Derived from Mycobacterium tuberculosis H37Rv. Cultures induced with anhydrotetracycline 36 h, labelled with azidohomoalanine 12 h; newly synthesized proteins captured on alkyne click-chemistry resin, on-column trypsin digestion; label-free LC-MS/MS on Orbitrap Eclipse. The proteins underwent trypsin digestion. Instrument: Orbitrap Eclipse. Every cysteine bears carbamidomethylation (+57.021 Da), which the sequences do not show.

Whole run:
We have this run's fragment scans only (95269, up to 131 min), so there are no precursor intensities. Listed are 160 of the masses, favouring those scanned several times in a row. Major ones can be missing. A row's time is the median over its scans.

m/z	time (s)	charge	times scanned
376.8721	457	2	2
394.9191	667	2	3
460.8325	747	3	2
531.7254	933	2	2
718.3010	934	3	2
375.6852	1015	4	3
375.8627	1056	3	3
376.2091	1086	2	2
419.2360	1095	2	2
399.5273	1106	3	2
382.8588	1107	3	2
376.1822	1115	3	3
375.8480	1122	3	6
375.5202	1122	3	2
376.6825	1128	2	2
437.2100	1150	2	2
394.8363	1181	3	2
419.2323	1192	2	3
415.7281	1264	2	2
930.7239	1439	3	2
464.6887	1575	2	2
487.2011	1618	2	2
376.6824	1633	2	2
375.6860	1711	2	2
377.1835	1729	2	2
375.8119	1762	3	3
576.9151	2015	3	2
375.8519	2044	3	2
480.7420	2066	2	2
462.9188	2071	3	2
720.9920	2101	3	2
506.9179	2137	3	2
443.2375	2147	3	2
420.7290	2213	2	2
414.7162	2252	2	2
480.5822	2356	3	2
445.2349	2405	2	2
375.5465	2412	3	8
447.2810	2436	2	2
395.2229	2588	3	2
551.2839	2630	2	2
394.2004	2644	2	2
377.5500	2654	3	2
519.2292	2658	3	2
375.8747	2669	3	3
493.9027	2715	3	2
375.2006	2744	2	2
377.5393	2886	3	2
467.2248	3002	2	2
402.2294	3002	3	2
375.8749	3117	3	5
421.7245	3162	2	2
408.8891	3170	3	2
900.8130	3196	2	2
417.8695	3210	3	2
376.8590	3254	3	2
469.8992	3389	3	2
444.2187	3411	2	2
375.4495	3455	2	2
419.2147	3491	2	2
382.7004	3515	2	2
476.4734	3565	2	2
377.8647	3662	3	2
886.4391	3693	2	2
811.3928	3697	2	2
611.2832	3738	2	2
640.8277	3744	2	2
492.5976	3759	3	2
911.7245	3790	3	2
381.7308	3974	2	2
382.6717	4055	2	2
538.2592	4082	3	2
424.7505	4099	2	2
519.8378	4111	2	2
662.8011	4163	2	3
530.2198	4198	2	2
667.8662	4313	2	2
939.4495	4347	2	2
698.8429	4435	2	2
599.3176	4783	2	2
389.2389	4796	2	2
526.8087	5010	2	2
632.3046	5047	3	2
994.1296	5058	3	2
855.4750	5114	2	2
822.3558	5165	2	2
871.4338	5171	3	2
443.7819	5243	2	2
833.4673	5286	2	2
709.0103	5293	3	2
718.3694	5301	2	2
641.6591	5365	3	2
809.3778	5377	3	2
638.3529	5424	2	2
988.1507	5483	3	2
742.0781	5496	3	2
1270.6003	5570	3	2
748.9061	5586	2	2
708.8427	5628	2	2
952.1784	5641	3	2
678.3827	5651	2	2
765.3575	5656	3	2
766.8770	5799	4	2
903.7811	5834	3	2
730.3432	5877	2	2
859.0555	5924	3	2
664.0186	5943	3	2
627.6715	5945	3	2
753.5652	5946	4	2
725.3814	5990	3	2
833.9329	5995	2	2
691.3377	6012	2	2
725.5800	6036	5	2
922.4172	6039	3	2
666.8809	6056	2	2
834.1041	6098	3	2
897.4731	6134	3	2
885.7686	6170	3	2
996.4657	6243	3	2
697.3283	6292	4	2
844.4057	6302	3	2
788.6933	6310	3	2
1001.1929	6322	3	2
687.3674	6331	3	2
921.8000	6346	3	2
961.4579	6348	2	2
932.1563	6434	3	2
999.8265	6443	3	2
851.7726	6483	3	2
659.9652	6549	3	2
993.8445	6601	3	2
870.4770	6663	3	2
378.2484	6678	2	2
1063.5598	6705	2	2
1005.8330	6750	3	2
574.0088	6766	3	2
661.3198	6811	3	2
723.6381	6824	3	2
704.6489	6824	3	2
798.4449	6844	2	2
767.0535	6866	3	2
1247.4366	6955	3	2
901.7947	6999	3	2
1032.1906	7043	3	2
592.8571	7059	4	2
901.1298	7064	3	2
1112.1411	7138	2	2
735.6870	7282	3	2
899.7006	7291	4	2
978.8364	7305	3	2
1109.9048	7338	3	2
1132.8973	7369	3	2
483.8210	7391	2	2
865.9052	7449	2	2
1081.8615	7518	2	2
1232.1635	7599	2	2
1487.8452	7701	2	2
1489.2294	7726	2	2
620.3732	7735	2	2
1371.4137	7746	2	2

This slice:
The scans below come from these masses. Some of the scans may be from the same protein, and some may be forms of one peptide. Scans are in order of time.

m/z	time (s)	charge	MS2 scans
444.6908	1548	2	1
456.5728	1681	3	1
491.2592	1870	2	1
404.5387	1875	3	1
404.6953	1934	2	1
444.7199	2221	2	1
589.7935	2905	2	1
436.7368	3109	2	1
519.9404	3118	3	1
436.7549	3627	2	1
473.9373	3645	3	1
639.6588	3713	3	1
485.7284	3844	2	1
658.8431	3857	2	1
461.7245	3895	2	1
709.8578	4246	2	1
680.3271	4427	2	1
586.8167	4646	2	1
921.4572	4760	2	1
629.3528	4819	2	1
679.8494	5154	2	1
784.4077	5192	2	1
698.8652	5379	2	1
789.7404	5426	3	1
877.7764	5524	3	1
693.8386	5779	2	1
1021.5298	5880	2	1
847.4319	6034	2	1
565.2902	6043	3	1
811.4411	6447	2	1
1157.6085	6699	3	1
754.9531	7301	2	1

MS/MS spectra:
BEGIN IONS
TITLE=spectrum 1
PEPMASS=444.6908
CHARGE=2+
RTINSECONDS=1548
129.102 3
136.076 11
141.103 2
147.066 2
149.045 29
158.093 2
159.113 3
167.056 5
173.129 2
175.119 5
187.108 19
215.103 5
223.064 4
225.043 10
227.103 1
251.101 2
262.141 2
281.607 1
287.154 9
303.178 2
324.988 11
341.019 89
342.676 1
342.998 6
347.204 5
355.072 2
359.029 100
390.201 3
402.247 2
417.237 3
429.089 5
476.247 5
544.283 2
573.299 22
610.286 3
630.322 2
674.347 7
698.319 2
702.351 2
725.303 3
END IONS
Peptide call: YDGYGADK - 90%
From: Nitrate reductase alpha subunit (narG, P9WJQ3)
Peak assignments: y1-H2O = 129.102, imm(Y) = 136.076, a2 = 251.101, y2 = 262.141, y4 = 390.201, y6 = 610.286, y7 = 725.303
Likely also present: DVTPEATR, 2+, precursor 444.73. Ions: y1 = 175.119, b2 = 215.103, y3 = 347.204, y4 = 476.247, y5 = 573.299, y6 = 674.347

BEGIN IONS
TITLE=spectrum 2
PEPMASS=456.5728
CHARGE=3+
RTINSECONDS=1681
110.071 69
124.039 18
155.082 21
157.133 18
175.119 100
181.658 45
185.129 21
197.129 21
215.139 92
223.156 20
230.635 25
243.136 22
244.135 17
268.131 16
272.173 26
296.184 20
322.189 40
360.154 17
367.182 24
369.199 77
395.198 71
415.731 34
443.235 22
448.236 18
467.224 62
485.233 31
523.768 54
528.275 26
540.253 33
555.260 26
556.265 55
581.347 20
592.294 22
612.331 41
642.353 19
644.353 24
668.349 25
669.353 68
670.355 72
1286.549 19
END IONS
Peptide call: LAHLAEGSEERR - 99%
From: Nitrate reductase alpha subunit (narG, P9WJQ3)
Peak assignments: imm(H) = 110.071, a2 = 157.133, y1 = 175.119, b2 = 185.129, y3²⁺ = 230.635, b3 = 322.189, y6²⁺ = 367.182, y10³⁺ = 395.198, y3-NH3 = 443.235, y8²⁺ = 467.224, y9²⁺ = 523.768, y10²⁺ = 592.294

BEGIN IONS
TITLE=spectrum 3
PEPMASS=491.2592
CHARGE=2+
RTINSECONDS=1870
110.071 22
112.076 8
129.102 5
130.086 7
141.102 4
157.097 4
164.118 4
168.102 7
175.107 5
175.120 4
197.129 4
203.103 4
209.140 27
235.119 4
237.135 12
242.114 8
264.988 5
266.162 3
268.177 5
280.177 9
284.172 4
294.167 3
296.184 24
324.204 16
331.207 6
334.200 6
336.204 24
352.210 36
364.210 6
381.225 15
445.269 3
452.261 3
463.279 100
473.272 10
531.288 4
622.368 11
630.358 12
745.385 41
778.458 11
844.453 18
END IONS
Peptide call: HVDVAEGVR - 99%
From: Possible epoxide hydrolase EphF (Epoxide hydratase) (Arene-oxide hydratase) (ephF, P96811)
Peak assignments: imm(H) = 110.071, y1 = 175.120, a2 = 209.140, b2 = 237.135, y3 = 331.207, y5 = 531.288, y6 = 630.358, y7 = 745.385, y8 = 844.453
Likely also present: TTGVGLAPHK, 2+, precursor 490.78. Ions: b2 = 203.103, y2 = 284.172, y3 = 381.225, y4 = 452.261, y6 = 622.368, y8 = 778.458

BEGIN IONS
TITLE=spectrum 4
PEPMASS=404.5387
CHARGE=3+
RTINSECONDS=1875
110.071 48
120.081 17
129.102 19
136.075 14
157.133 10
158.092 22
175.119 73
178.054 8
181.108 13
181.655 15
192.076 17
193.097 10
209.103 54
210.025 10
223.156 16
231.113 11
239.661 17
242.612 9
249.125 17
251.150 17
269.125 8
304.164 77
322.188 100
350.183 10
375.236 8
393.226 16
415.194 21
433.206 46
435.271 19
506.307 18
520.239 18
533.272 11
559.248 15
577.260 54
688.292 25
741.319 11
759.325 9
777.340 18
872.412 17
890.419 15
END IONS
Peptide call: LAHLAEGSEER - 99%
From: Nitrate reductase alpha subunit (narG, P9WJQ3)
Peak assignments: imm(H) = 110.071, a2 = 157.133, y1-NH3 = 158.092, y1 = 175.119, int(AH-CO) = 181.108, int(AH) = 209.103, int(HL-CO) = 223.156, int(HL) = 251.150, y2 = 304.164, b3 = 322.188, int(AHLA) = 393.226, y3-H2O = 415.194, y3 = 433.206, b4 = 435.271, b5 = 506.307, y4 = 520.239, y5-H2O = 559.248, y5 = 577.260, y6-H2O = 688.292, y7-H2O = 759.325, y7 = 777.340, y8-H2O = 872.412, y8 = 890.419

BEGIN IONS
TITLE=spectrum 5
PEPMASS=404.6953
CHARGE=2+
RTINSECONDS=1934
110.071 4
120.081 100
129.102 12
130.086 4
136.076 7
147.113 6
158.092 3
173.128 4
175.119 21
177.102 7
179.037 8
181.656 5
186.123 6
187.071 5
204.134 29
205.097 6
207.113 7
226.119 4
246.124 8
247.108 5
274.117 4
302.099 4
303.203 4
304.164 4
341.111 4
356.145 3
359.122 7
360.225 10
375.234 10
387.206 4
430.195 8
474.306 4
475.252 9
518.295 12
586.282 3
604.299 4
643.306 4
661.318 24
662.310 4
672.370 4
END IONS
Peptide call: FGEDGVGK - 99%
From: Nitrate reductase alpha subunit (narG, P9WJQ3)
Peak assignments: imm(F) = 120.081, y1-H2O = 129.102, y1-NH3 = 130.086, y1 = 147.113, a2 = 177.102, y2-H2O = 186.123, int(GE) = 187.071, y2 = 204.134, b2 = 205.097, int(GED) = 302.099, y3 = 303.203, int(GEDG) = 359.122, y4 = 360.225, y5 = 475.252, y6-H2O = 586.282, y6 = 604.299, y7-H2O = 643.306, y7 = 661.318

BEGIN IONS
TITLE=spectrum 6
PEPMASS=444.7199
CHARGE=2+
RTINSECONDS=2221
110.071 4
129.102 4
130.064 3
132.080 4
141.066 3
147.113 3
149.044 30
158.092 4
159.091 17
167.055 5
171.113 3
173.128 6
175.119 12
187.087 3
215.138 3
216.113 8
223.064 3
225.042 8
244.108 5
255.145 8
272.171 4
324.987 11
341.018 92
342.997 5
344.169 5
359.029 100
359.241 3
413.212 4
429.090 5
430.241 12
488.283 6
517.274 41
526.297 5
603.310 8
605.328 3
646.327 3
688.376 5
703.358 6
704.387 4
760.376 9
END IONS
Peptide call: GAGWSSAPR - 99%
From: Possible epoxide hydrolase EphF (Epoxide hydratase) (Arene-oxide hydratase) (ephF, P96811)
Peak assignments: a3 = 158.092, imm(W) = 159.091, y1 = 175.119, y2-NH3 = 255.145, y2 = 272.171, y4-NH3 = 413.212, y4 = 430.241, y5 = 517.274, y6 = 703.358, y7 = 760.376

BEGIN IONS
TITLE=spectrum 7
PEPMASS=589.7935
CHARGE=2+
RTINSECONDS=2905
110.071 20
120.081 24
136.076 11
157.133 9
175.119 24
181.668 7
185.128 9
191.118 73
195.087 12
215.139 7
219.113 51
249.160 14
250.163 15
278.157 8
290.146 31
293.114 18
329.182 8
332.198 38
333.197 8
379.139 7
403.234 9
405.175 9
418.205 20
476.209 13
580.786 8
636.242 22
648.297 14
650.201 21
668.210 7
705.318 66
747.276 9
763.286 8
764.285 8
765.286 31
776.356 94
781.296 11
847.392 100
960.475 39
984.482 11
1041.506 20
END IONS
Peptide call: AFLAAGTEQRD - 99%
From: Possible epoxide hydrolase EphF (Epoxide hydratase) (Arene-oxide hydratase) (ephF, P96811)
Peak assignments: imm(F) = 120.081, int(LA-CO) = 157.133, int(LA) = 185.128, a2 = 191.118, b2 = 219.113, y2 = 290.146, b3 = 332.198, b4 = 403.234, y3 = 418.205, precursor-H2O²⁺ = 580.786, y5 = 648.297, y6 = 705.318, y7 = 776.356, y8 = 847.392, y9 = 960.475

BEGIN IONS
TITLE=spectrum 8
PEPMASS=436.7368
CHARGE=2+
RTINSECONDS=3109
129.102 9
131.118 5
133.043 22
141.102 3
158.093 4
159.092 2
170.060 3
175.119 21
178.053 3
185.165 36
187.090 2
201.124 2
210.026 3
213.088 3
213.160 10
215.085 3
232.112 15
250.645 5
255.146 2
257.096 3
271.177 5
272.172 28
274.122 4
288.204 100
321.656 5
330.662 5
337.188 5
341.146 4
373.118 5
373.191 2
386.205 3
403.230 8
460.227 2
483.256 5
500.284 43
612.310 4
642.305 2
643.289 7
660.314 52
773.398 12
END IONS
Peptide call: VLCPDLR - 99%
From: Possible epoxide hydrolase EphF (Epoxide hydratase) (Arene-oxide hydratase) (ephF, P96811)
Peak assignments: imm(C(cam)) = 133.043, y1-NH3 = 158.093, y1 = 175.119, a2 = 185.165, int(PD) = 213.088, b2 = 213.160, y4²⁺ = 250.645, y2-NH3 = 271.177, int(LC) = 274.122, y2 = 288.204, y5-H2O²⁺ = 321.656, y5²⁺ = 330.662, int(CPD) = 373.118, b3 = 373.191, y3-NH3 = 386.205, y3 = 403.230, y4-NH3 = 483.256, y4 = 500.284, y5-H2O = 642.305, y5-NH3 = 643.289, y5 = 660.314, y6 = 773.398

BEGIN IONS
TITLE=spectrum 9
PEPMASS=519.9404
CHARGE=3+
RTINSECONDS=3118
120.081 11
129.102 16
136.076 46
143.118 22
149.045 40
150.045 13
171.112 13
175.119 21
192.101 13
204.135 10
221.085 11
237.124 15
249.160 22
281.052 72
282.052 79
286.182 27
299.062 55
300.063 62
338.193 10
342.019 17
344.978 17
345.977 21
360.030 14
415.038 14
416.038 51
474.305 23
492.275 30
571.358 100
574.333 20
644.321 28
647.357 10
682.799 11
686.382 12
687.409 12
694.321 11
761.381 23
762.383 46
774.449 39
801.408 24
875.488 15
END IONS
Peptide call: KVAAGCGLDDPTVVR - 90%
From: 6,7-dimethyl-8-ribityllumazine synthase (ribH, P9WHE9)
Peak assignments: y1 = 175.119, y5²⁺ = 286.182, y4 = 474.305, y5 = 571.358, b7 = 644.321, y6 = 686.382, y7 = 801.408

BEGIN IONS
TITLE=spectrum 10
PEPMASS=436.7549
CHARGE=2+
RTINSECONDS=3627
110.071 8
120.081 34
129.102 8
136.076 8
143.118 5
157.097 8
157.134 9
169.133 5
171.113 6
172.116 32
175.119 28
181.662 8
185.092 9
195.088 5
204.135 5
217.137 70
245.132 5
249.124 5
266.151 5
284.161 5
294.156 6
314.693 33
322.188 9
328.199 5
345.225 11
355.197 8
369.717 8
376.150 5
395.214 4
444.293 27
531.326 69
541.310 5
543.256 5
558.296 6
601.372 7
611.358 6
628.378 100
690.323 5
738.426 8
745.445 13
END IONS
Peptide call: MLPSVAVR - 99%
From: Epimerase family protein Rv2216 (Rv2216, P9WGP7)
Peak assignments: int(VA-CO) = 143.118, int(PS-CO) = 157.097, int(VA) = 171.113, y1 = 175.119, int(PS) = 185.092, a2 = 217.137, b2 = 245.132, int(PSV-H2O) = 266.151, int(PSV) = 284.161, y6²⁺ = 314.693, y3-NH3 = 328.199, y3 = 345.225, int(PSVA) = 355.197, y4 = 444.293, y5 = 531.326, y6-NH3 = 611.358, y6 = 628.378

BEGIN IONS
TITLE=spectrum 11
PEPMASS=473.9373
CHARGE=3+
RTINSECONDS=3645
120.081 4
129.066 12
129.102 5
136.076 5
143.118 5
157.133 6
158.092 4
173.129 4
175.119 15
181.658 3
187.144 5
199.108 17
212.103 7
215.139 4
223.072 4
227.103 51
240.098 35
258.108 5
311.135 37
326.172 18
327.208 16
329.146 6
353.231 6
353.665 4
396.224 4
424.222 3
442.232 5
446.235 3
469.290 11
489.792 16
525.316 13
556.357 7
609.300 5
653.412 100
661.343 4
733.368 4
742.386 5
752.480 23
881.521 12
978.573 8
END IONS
Peptide call: EQALPEVPVRPGK - 99%
From: Glucosyl-3-phosphoglycerate synthase (gpgS, P9WMW9)
Peak assignments: y1-H2O = 129.102, int(PE-CO) = 199.108, int(PE) = 227.103, b2-H2O = 240.098, b2 = 258.108, b3-H2O = 311.135, int(PEV) = 326.172, y6²⁺ = 327.208, b3 = 329.146, int(PVR) = 353.231, b4-H2O = 424.222, b4 = 442.232, y9²⁺ = 489.792, y5 = 556.357, y6 = 653.412, y7 = 752.480, y8 = 881.521, y9 = 978.573

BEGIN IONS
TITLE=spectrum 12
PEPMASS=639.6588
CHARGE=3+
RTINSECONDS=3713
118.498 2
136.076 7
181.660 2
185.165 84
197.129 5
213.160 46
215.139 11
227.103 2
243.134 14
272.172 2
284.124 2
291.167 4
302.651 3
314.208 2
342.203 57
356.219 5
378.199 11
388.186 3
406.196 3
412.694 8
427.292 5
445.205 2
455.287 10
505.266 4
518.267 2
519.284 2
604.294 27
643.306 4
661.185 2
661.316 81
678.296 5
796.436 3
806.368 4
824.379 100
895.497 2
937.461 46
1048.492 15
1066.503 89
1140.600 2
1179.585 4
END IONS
Peptide call: RPLQVSDVTSGVCATGGGR - 90%
From: Glucosyl-3-phosphoglycerate synthase (gpgS, P9WMW9)
Peak assignments: y6 = 518.267, y7 = 678.296, b7 = 796.436, b8 = 895.497, b11 = 1140.600
Likely also present: VIEIYGPESSGK, 2+, precursor 639.83. Ions: b2 = 213.160, y3 = 291.167, b3 = 342.203, y4 = 378.199, b4 = 455.287, y6 = 604.294, y7 = 661.316, y8 = 824.379, y9 = 937.461, y10 = 1066.503, y11 = 1179.585

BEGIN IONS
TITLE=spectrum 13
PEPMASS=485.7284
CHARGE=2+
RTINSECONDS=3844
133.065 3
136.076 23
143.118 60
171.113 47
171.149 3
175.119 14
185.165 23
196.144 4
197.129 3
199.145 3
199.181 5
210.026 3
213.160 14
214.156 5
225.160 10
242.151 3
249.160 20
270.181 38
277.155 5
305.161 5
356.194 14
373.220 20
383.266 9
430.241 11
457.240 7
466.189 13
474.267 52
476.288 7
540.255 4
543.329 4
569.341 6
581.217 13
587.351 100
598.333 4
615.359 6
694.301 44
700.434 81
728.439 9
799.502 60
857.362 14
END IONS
Peptide call: LYLDCMR - 99%
From: Possible epoxide hydrolase EphF (Epoxide hydratase) (Arene-oxide hydratase) (ephF, P96811)
Peak assignments: imm(Y) = 136.076, y1 = 175.119, a2 = 249.160, b2 = 277.155, y3 = 466.189, y4 = 581.217, y5 = 694.301, y6 = 857.362
Likely also present: AVVLITPTR, 2+, precursor 485.31. Ions: b2 = 171.113, b3 = 270.181, y3 = 373.220, b4 = 383.266, y4 = 474.267, y5 = 587.351, y6 = 700.434, y7 = 799.502

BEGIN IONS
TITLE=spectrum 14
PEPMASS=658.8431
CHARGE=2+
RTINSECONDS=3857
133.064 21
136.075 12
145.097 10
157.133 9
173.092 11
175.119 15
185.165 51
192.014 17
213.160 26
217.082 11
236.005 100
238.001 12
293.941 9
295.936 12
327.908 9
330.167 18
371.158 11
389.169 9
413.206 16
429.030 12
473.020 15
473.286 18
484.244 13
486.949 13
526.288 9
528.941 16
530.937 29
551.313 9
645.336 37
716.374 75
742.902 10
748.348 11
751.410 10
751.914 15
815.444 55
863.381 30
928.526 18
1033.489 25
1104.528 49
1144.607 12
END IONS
Peptide call: TASELVAGDLAGGR - 99%
From: Glucosyl-3-phosphoglycerate synthase (gpgS, P9WMW9)
Peak assignments: a2 = 145.097, b2 = 173.092, y1 = 175.119, int(SEL) = 330.167, b4-H2O = 371.158, b4 = 389.169, y5 = 473.286, b5-H2O = 484.244, y7 = 645.336, y8 = 716.374, y9 = 815.444, y10 = 928.526, y12 = 1144.607

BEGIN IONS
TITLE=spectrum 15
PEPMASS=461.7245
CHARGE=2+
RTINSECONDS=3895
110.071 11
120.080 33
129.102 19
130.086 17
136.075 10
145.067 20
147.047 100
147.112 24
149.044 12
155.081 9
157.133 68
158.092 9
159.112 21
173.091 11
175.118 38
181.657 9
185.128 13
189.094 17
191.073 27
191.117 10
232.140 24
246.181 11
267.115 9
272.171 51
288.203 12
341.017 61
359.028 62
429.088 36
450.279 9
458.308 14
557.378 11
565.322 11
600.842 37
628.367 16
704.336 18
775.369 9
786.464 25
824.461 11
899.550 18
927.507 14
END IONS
Peptide call: FADEWVR - 70%
From: Nitrate reductase alpha subunit (narG, P9WJQ3), if the peptide is right
Peak assignments: imm(F) = 120.080, y1-NH3 = 158.092, y1 = 175.118, a2 = 191.117, y5 = 704.336, y6 = 775.369

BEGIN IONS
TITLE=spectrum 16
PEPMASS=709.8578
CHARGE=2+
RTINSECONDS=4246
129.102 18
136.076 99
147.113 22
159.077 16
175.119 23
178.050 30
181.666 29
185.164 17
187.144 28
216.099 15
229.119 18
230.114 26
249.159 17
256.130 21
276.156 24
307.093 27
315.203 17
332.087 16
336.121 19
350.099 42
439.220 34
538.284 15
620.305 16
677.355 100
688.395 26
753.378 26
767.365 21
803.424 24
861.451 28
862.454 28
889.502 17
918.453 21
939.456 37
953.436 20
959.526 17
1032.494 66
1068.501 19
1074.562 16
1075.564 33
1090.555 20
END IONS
Peptide call: ATTLNDDEIASLR - 90%
From: Isoniazid-induced protein IniC (iniC, P9WJ95)
Peak assignments: y1 = 175.119, b3-H2O = 256.130, y6 = 688.395, y7 = 803.424, y8 = 918.453, y9 = 1032.494

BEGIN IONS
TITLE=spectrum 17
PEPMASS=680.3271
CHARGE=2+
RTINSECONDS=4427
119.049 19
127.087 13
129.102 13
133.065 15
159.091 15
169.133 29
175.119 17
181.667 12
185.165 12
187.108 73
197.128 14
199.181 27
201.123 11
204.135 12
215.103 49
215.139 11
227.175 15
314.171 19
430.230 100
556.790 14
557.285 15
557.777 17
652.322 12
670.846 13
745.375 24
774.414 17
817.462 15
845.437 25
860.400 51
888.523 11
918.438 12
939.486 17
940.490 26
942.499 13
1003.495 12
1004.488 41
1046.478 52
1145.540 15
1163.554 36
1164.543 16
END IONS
Peptide call: DVVWDSDIPEGK - 99%
From: Nitrate reductase alpha subunit (narG, P9WJQ3)
Peak assignments: y1-H2O = 129.102, imm(W) = 159.091, a2 = 187.108, y2 = 204.135, b2 = 215.103, b3 = 314.171, y4 = 430.230, y7 = 745.375, y8 = 860.400, y9 = 1046.478, y10 = 1145.540

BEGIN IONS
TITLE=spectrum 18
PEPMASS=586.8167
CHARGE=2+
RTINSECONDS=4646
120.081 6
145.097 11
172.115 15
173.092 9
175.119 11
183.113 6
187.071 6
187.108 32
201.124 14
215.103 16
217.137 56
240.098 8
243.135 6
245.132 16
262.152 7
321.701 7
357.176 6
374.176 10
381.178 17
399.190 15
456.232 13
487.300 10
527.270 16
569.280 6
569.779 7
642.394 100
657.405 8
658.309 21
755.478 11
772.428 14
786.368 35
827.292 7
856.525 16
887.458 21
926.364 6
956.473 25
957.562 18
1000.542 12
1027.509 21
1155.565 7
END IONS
Peptide call: TALDDAVAQLR - 90%
From: Cholesterol ring-cleaving hydrolase IpdA subunit (ipdA, P9WPW1)
Peak assignments: a2 = 145.097, b2 = 173.092, y1 = 175.119, y4 = 487.300, y6 = 657.405, y7 = 772.428, y8 = 887.458, y9 = 1000.542
Likely also present: MLEVEQAGIQMAGHSR, 3+, precursor 586.29. Ions: b2 = 245.132, y2 = 262.152, b3 = 374.176, y4 = 456.232, y5 = 527.270, y6 = 658.309, y7 = 786.368, y9 = 956.473, y10 = 1027.509, y11 = 1155.565

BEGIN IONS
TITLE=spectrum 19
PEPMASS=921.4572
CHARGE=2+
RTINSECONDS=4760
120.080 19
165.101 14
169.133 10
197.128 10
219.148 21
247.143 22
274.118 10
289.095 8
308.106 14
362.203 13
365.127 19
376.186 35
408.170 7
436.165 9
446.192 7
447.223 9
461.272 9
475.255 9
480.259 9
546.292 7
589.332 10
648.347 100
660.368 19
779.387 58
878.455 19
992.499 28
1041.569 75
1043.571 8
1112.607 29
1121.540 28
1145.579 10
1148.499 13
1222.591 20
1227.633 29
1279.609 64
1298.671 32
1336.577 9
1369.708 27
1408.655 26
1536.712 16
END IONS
Peptide call: PVPVITSPEWSGSESGGR - 60%
From: Nitrate reductase alpha subunit (narG, P9WJQ3), if the peptide is right
Peak assignments: a2 = 169.133, b2 = 197.128, y4 = 376.186, y11 = 1148.499, y13 = 1336.577

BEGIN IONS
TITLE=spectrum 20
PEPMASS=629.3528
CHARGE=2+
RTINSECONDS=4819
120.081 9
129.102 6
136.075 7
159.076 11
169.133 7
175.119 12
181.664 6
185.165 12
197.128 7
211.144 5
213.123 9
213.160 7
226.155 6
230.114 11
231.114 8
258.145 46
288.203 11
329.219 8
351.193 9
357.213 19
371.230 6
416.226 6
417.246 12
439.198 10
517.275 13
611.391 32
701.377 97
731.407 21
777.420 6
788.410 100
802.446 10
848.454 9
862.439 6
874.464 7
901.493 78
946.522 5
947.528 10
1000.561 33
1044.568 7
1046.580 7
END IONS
Peptide call: TGVVLSPAGGMLR - 99%
From: Epimerase family protein Rv2216 (Rv2216, P9WGP7)
Peak assignments: b2 = 159.076, y1 = 175.119, int(VL-CO) = 185.165, int(VL) = 213.160, b3 = 258.145, y2 = 288.203, a4 = 329.219, y7²⁺ = 351.193, b4 = 357.213, y7 = 701.377, y8 = 788.410, y9 = 901.493, y10 = 1000.561

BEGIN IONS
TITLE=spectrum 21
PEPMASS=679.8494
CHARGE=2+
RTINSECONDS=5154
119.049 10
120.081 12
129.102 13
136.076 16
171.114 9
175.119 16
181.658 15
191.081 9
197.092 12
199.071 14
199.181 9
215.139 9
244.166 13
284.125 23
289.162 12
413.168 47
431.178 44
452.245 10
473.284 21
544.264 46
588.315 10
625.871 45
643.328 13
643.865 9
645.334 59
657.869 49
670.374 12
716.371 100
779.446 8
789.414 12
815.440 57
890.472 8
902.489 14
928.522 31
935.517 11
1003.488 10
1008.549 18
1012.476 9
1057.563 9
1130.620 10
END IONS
Compared with scan 14, this peptide measures about 42.01 Da heavier. Recurring here: scan 14's y1, y5, y7, y8, y9 and y10. Shifted by that mass: that scan's b4 to 431.178.
Peptide call: (+42.01)-TASELVAGDLAGGR - 99%
From: Glucosyl-3-phosphoglycerate synthase (gpgS, P9WMW9)
Peak assignments: int(VA) = 171.114, y1 = 175.119, b2-H2O = 197.092, b3-H2O = 284.125, y3 = 289.162, b4-H2O = 413.168, b4 = 431.178, y5 = 473.284, b5 = 544.264, y6 = 588.315, b6 = 643.328, y7 = 645.334, y8 = 716.371, y9 = 815.440, y10 = 928.522, y11 = 1057.563

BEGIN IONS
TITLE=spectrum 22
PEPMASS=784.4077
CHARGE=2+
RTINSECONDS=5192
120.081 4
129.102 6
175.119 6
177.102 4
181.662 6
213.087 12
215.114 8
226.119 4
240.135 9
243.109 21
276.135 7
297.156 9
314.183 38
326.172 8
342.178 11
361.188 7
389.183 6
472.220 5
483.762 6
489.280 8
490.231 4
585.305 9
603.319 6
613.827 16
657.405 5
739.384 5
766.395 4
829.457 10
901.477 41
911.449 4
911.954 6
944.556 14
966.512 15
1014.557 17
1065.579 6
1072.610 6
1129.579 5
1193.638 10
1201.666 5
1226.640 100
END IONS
Peptide call: GGAGVPDLPSLDASGVR - 90%
From: 6,7-dimethyl-8-ribityllumazine synthase (ribH, P9WHE9)
Peak assignments: y1 = 175.119, int(PD) = 213.087, a4 = 215.114, b4 = 243.109, y3-NH3 = 314.183, int(PDL) = 326.172, b5 = 342.178, y5 = 489.280, y12²⁺ = 613.827, y9 = 901.477, y10 = 1014.557, y11 = 1129.579, y12 = 1226.640
Likely also present: GFAVGAVHGDLGQLAR, 2+, precursor 784.42. Ions: b3 = 276.135, y6 = 657.405, y8 = 829.457, y9 = 966.512, y10 = 1065.579, y12 = 1193.638

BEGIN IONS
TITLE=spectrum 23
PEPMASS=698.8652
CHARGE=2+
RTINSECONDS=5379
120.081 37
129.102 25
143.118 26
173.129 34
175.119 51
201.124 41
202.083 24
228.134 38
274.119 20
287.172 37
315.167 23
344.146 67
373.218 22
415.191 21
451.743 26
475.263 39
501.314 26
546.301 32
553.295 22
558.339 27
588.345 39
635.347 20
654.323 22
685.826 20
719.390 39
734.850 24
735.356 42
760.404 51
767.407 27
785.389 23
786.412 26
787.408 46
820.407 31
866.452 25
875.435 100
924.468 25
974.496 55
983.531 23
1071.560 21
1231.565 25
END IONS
Peptide call: DWLATGEVPVPGR - 45%
From: Nitrate reductase alpha subunit (narG, P9WJQ3), if the peptide is right
Peak assignments: y1 = 175.119, a2 = 274.119, b3 = 415.191
Likely also present: SGGIVTQEAPIHVSNVMVVDSDGKPTR, 4+, precursor 699.11. Ions: b3 = 202.083, b4 = 315.167, y3 = 373.218, y4 = 501.314, y5 = 558.339, y9 = 974.496

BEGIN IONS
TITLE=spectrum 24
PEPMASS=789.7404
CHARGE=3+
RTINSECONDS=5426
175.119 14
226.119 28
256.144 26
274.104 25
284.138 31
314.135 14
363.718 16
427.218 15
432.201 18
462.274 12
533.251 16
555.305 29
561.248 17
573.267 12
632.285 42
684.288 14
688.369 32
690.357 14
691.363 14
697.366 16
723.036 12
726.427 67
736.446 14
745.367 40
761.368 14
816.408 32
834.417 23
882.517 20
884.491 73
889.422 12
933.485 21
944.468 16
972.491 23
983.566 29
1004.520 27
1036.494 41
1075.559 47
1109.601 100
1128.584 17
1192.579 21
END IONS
Peptide call: TQQNTPAWQESITGVPAAQAIR - 60%
From: Nitrate reductase alpha subunit (narG, P9WJQ3), if the peptide is right
Peak assignments: y1 = 175.119, y7²⁺ = 363.718, b5 = 573.267, y7 = 726.427, y9 = 882.517, y10 = 983.566
Likely also present: TDPIPVDQEDLAEQAIAECPR, 3+, precursor 789.71. Ions: b3 = 314.135, b4 = 427.218, y3 = 432.201, y4 = 561.248, y5 = 632.285, y6 = 745.367, y7 = 816.408, y8 = 944.468

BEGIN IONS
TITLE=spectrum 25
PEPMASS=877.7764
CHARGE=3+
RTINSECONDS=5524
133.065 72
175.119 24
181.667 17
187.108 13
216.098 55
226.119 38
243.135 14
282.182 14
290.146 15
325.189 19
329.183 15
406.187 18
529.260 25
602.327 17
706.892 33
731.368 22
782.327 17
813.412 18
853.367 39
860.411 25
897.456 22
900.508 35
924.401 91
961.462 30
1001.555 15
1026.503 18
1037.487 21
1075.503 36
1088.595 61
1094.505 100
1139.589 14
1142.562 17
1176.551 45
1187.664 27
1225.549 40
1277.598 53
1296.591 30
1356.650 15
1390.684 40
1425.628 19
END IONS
Peptide call: VSLDSSTPIANGVLTTNTEEQALDR - 99%
From: 6,7-dimethyl-8-ribityllumazine synthase (ribH, P9WHE9)
Peak assignments: y1 = 175.119, b2 = 187.108, b3-H2O = 282.182, y2 = 290.146, y5 = 602.327, y6 = 731.368, y7 = 860.411, y8 = 961.462, y9 = 1075.503, b12 = 1142.562, y10 = 1176.551, y11 = 1277.598, y12 = 1390.684

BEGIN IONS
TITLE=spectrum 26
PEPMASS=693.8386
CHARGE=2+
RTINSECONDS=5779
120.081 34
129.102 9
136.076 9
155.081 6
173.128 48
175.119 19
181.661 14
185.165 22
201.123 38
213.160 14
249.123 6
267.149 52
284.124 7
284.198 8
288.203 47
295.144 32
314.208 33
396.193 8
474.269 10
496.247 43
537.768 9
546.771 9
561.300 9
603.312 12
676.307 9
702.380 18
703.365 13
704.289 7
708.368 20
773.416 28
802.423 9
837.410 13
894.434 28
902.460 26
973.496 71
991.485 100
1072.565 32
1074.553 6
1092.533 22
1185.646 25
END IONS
Peptide call: FFTPGEFSADLR - 99%
From: Nitrate reductase alpha subunit (narG, P9WJQ3)
Peak assignments: imm(F) = 120.081, int(PG) = 155.081, y1 = 175.119, int(FT) = 249.123, a2 = 267.149, int(PGE) = 284.124, y2 = 288.203, b2 = 295.144, b3 = 396.193, y4 = 474.269, y9²⁺ = 496.247, y10-H2O²⁺ = 537.768, y10²⁺ = 546.771, y5 = 561.300, y6 = 708.368, y7 = 837.410, y8 = 894.434, y9 = 991.485, y10 = 1092.533

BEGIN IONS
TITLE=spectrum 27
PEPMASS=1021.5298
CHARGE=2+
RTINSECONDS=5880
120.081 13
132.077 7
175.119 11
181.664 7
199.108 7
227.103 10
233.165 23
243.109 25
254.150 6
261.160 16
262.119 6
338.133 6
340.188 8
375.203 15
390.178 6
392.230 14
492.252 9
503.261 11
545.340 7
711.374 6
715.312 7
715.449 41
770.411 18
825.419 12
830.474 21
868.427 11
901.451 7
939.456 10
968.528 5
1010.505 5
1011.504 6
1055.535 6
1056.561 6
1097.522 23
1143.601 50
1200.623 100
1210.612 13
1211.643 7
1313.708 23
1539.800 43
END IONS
Peptide call: LFNQPELGPTDDGLGLTVR - 99%
From: Nitrate reductase alpha subunit (narG, P9WJQ3)
Peak assignments: imm(F) = 120.081, y1 = 175.119, int(PT) = 199.108, int(PE) = 227.103, a2 = 233.165, int(NQ) = 243.109, b2 = 261.160, int(FN) = 262.119, int(PEL) = 340.188, b3 = 375.203, int(FNQ) = 390.178, b4 = 503.261, y5 = 545.340, y7 = 715.449, y15²⁺ = 770.411, b7-NH3 = 825.419, y8 = 830.474, y11 = 1143.601, y12 = 1200.623, y13 = 1313.708, y15 = 1539.800

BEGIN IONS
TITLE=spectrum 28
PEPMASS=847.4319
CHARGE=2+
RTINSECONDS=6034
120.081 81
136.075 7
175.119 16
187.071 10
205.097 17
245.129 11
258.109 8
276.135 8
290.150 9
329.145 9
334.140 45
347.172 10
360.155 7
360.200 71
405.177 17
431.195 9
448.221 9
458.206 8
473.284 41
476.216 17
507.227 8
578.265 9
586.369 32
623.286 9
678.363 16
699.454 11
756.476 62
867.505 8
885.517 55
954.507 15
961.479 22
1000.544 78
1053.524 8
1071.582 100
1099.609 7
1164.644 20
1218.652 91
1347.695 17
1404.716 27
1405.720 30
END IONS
Peptide call: AAFGEFADEGLLIGQR - 99%
From: Epimerase family protein Rv2216 (Rv2216, P9WGP7)
Peak assignments: imm(F) = 120.081, y1 = 175.119, int(GE) = 187.071, int(FG) = 205.097, int(AFG) = 276.135, b3 = 290.150, int(FGE) = 334.140, b4 = 347.172, y3 = 360.200, int(AFGE) = 405.177, a5 = 448.221, b5-H2O = 458.206, y4 = 473.284, b5 = 476.216, y5 = 586.369, b6 = 623.286, y6 = 699.454, y7 = 756.476, y8-H2O = 867.505, y8 = 885.517, y9 = 1000.544, y10 = 1071.582, y11 = 1218.652, y12 = 1347.695, y13 = 1404.716, y13 M+1 = 1405.720

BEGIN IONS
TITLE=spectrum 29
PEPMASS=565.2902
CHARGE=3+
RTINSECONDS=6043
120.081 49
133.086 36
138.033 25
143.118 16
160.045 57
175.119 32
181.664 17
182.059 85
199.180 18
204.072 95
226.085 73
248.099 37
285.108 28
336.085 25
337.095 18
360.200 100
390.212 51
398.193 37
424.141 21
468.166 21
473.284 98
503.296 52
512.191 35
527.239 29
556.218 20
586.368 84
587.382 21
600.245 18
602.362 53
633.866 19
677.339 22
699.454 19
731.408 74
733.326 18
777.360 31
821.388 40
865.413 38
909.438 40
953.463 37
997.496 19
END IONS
The same neutral mass as scan 28, in a different charge state and at about the same time. Recurring here: that scan's y1, y3, y4, y5 and y6.
Peptide call: AAFGEFADEGLLIGQR - 90%
From: Epimerase family protein Rv2216 (Rv2216, P9WGP7)
Peak assignments: imm(F) = 120.081, y1 = 175.119, y3 = 360.200, y4 = 473.284, y5 = 586.368, y6 = 699.454

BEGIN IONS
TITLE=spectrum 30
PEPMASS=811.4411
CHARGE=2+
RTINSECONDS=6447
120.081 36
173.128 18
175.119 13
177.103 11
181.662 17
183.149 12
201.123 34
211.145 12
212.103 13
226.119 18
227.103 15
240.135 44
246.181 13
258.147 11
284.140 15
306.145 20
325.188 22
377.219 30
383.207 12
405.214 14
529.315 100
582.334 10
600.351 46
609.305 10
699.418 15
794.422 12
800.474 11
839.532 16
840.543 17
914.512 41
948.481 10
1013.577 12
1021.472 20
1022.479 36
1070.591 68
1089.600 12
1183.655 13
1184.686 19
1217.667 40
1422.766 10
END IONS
Peptide call: VTGFFGVNTVAPWVK - 99%
From: Possible epoxide hydrolase EphF (Epoxide hydratase) (Arene-oxide hydratase) (ephF, P96811)
Peak assignments: imm(F) = 120.081, a2 = 173.128, b2 = 201.123, b3-H2O = 240.135, y2 = 246.181, b3 = 258.147, int(PW) = 284.140, int(TGF) = 306.145, a4 = 377.219, int(PWV) = 383.207, b4 = 405.214, y4 = 529.315, y5 = 600.351, b6 = 609.305, y6 = 699.418, y7 = 800.474, y8 = 914.512, y9 = 1013.577, y10 = 1070.591, y11 = 1217.667

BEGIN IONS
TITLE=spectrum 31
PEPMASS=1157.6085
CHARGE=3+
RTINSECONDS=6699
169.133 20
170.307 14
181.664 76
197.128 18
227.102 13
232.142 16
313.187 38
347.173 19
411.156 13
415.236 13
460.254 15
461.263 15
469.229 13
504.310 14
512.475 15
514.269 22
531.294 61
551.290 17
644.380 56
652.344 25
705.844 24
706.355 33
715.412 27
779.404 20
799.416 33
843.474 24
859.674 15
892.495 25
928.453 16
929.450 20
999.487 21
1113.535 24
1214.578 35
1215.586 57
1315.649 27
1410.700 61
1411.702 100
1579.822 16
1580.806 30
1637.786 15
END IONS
Peptide call: ALQFAIAQPNLSGPVNLTGPAPVTNAEFTTAFGR - 90%
From: Epimerase family protein Rv2216 (Rv2216, P9WGP7)
Peak assignments: int(PV-CO) = 169.133, int(PV) = 197.128, y2 = 232.142, b3 = 313.187, int(QFA) = 347.173, b4 = 460.254, b5-NH3 = 514.269, b5 = 531.294, y5 = 551.290, b6 = 644.380, y6 = 652.344, y13²⁺ = 705.844, b7 = 715.412, y7 = 799.416, b8 = 843.474, y8 = 928.453, y9 = 999.487, y10 = 1113.535, y11 = 1214.578, y13 = 1410.700, y13 M+1 = 1411.702, y31²⁺ = 1579.822

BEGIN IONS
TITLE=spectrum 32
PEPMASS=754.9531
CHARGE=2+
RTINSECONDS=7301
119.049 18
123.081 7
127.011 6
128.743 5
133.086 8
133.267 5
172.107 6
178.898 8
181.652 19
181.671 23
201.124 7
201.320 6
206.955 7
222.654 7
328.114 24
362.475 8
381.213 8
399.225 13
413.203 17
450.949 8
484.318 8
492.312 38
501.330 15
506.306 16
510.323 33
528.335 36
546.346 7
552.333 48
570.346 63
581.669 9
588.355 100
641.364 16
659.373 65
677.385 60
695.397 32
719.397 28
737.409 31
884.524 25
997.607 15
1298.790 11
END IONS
Peptide call: unknown

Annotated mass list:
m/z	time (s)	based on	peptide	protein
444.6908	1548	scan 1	YDGYGADK	narG
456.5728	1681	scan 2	LAHLAEGSEERR	narG
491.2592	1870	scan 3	HVDVAEGVR	ephF
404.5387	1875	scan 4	LAHLAEGSEER	narG
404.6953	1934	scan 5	FGEDGVGK	narG
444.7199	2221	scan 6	GAGWSSAPR	ephF
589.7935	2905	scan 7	AFLAAGTEQRD	ephF
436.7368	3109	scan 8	VLCPDLR	ephF
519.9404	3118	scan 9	KVAAGCGLDDPTVVR	ribH
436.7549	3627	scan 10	MLPSVAVR	Rv2216
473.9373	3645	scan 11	EQALPEVPVRPGK	gpgS
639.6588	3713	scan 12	RPLQVSDVTSGVCATGGGR	gpgS
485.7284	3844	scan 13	LYLDCMR	ephF
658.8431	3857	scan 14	TASELVAGDLAGGR	gpgS
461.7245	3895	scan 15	FADEWVR (uncertain)	narG, if the peptide is right
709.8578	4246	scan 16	ATTLNDDEIASLR	iniC
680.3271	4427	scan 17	DVVWDSDIPEGK	narG
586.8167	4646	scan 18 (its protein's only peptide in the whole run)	TALDDAVAQLR	ipdA (rests on one peptide)
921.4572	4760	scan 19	PVPVITSPEWSGSESGGR (uncertain)	narG, if the peptide is right
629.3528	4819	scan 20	TGVVLSPAGGMLR	Rv2216
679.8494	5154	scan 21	(+42.01)-TASELVAGDLAGGR	gpgS
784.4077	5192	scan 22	GGAGVPDLPSLDASGVR	ribH
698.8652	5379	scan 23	DWLATGEVPVPGR (only a guess)	narG, if the peptide is right
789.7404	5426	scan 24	TQQNTPAWQESITGVPAAQAIR (uncertain)	narG, if the peptide is right
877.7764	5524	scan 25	VSLDSSTPIANGVLTTNTEEQALDR	ribH
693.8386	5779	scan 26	FFTPGEFSADLR	narG
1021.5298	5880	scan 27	LFNQPELGPTDDGLGLTVR	narG
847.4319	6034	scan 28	AAFGEFADEGLLIGQR	Rv2216
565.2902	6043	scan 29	AAFGEFADEGLLIGQR	Rv2216
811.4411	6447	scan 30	VTGFFGVNTVAPWVK	ephF
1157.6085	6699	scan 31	ALQFAIAQPNLSGPVNLTGPAPVTNAEFTTAFGR	Rv2216
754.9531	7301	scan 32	not assigned	-

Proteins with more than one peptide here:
- Scans 1, 2, 4, 5, 17, 26 and 27: 7 peptides of Nitrate reductase alpha subunit (narG, P9WJQ3). These scans cover residues 21-32, 403-410, 619-626, 750-761, 980-991 and 1068-1086 of its 1232 residues. Scans 15, 19, 23 and 24 may belong here too.
- Scans 3, 6, 7, 8, 13 and 30: 6 peptides of Possible epoxide hydrolase EphF (Epoxide hydratase) (Arene-oxide hydratase) (ephF, P96811). These scans cover residues 14-22, 63-78, 125-139, 195-201 and 290-300 of its 300 residues.
- Scans 9, 22 and 25: 3 peptides of 6,7-dimethyl-8-ribityllumazine synthase (ribH, P9WHE9). These scans cover residues 3-19, 41-55 and 104-128 of its 160 residues.
- Scans 10, 20, 28, 29 and 31: 4 peptides of Epimerase family protein Rv2216 (Rv2216, P9WGP7). These scans cover residues 162-174, 206-239 and 248-271 of its 301 residues.
- Scans 11, 12, 14 and 21: 3 peptides of Glucosyl-3-phosphoglycerate synthase (gpgS, P9WMW9). These scans cover residues 2-15, 102-114 and 167-185 of its 324 residues.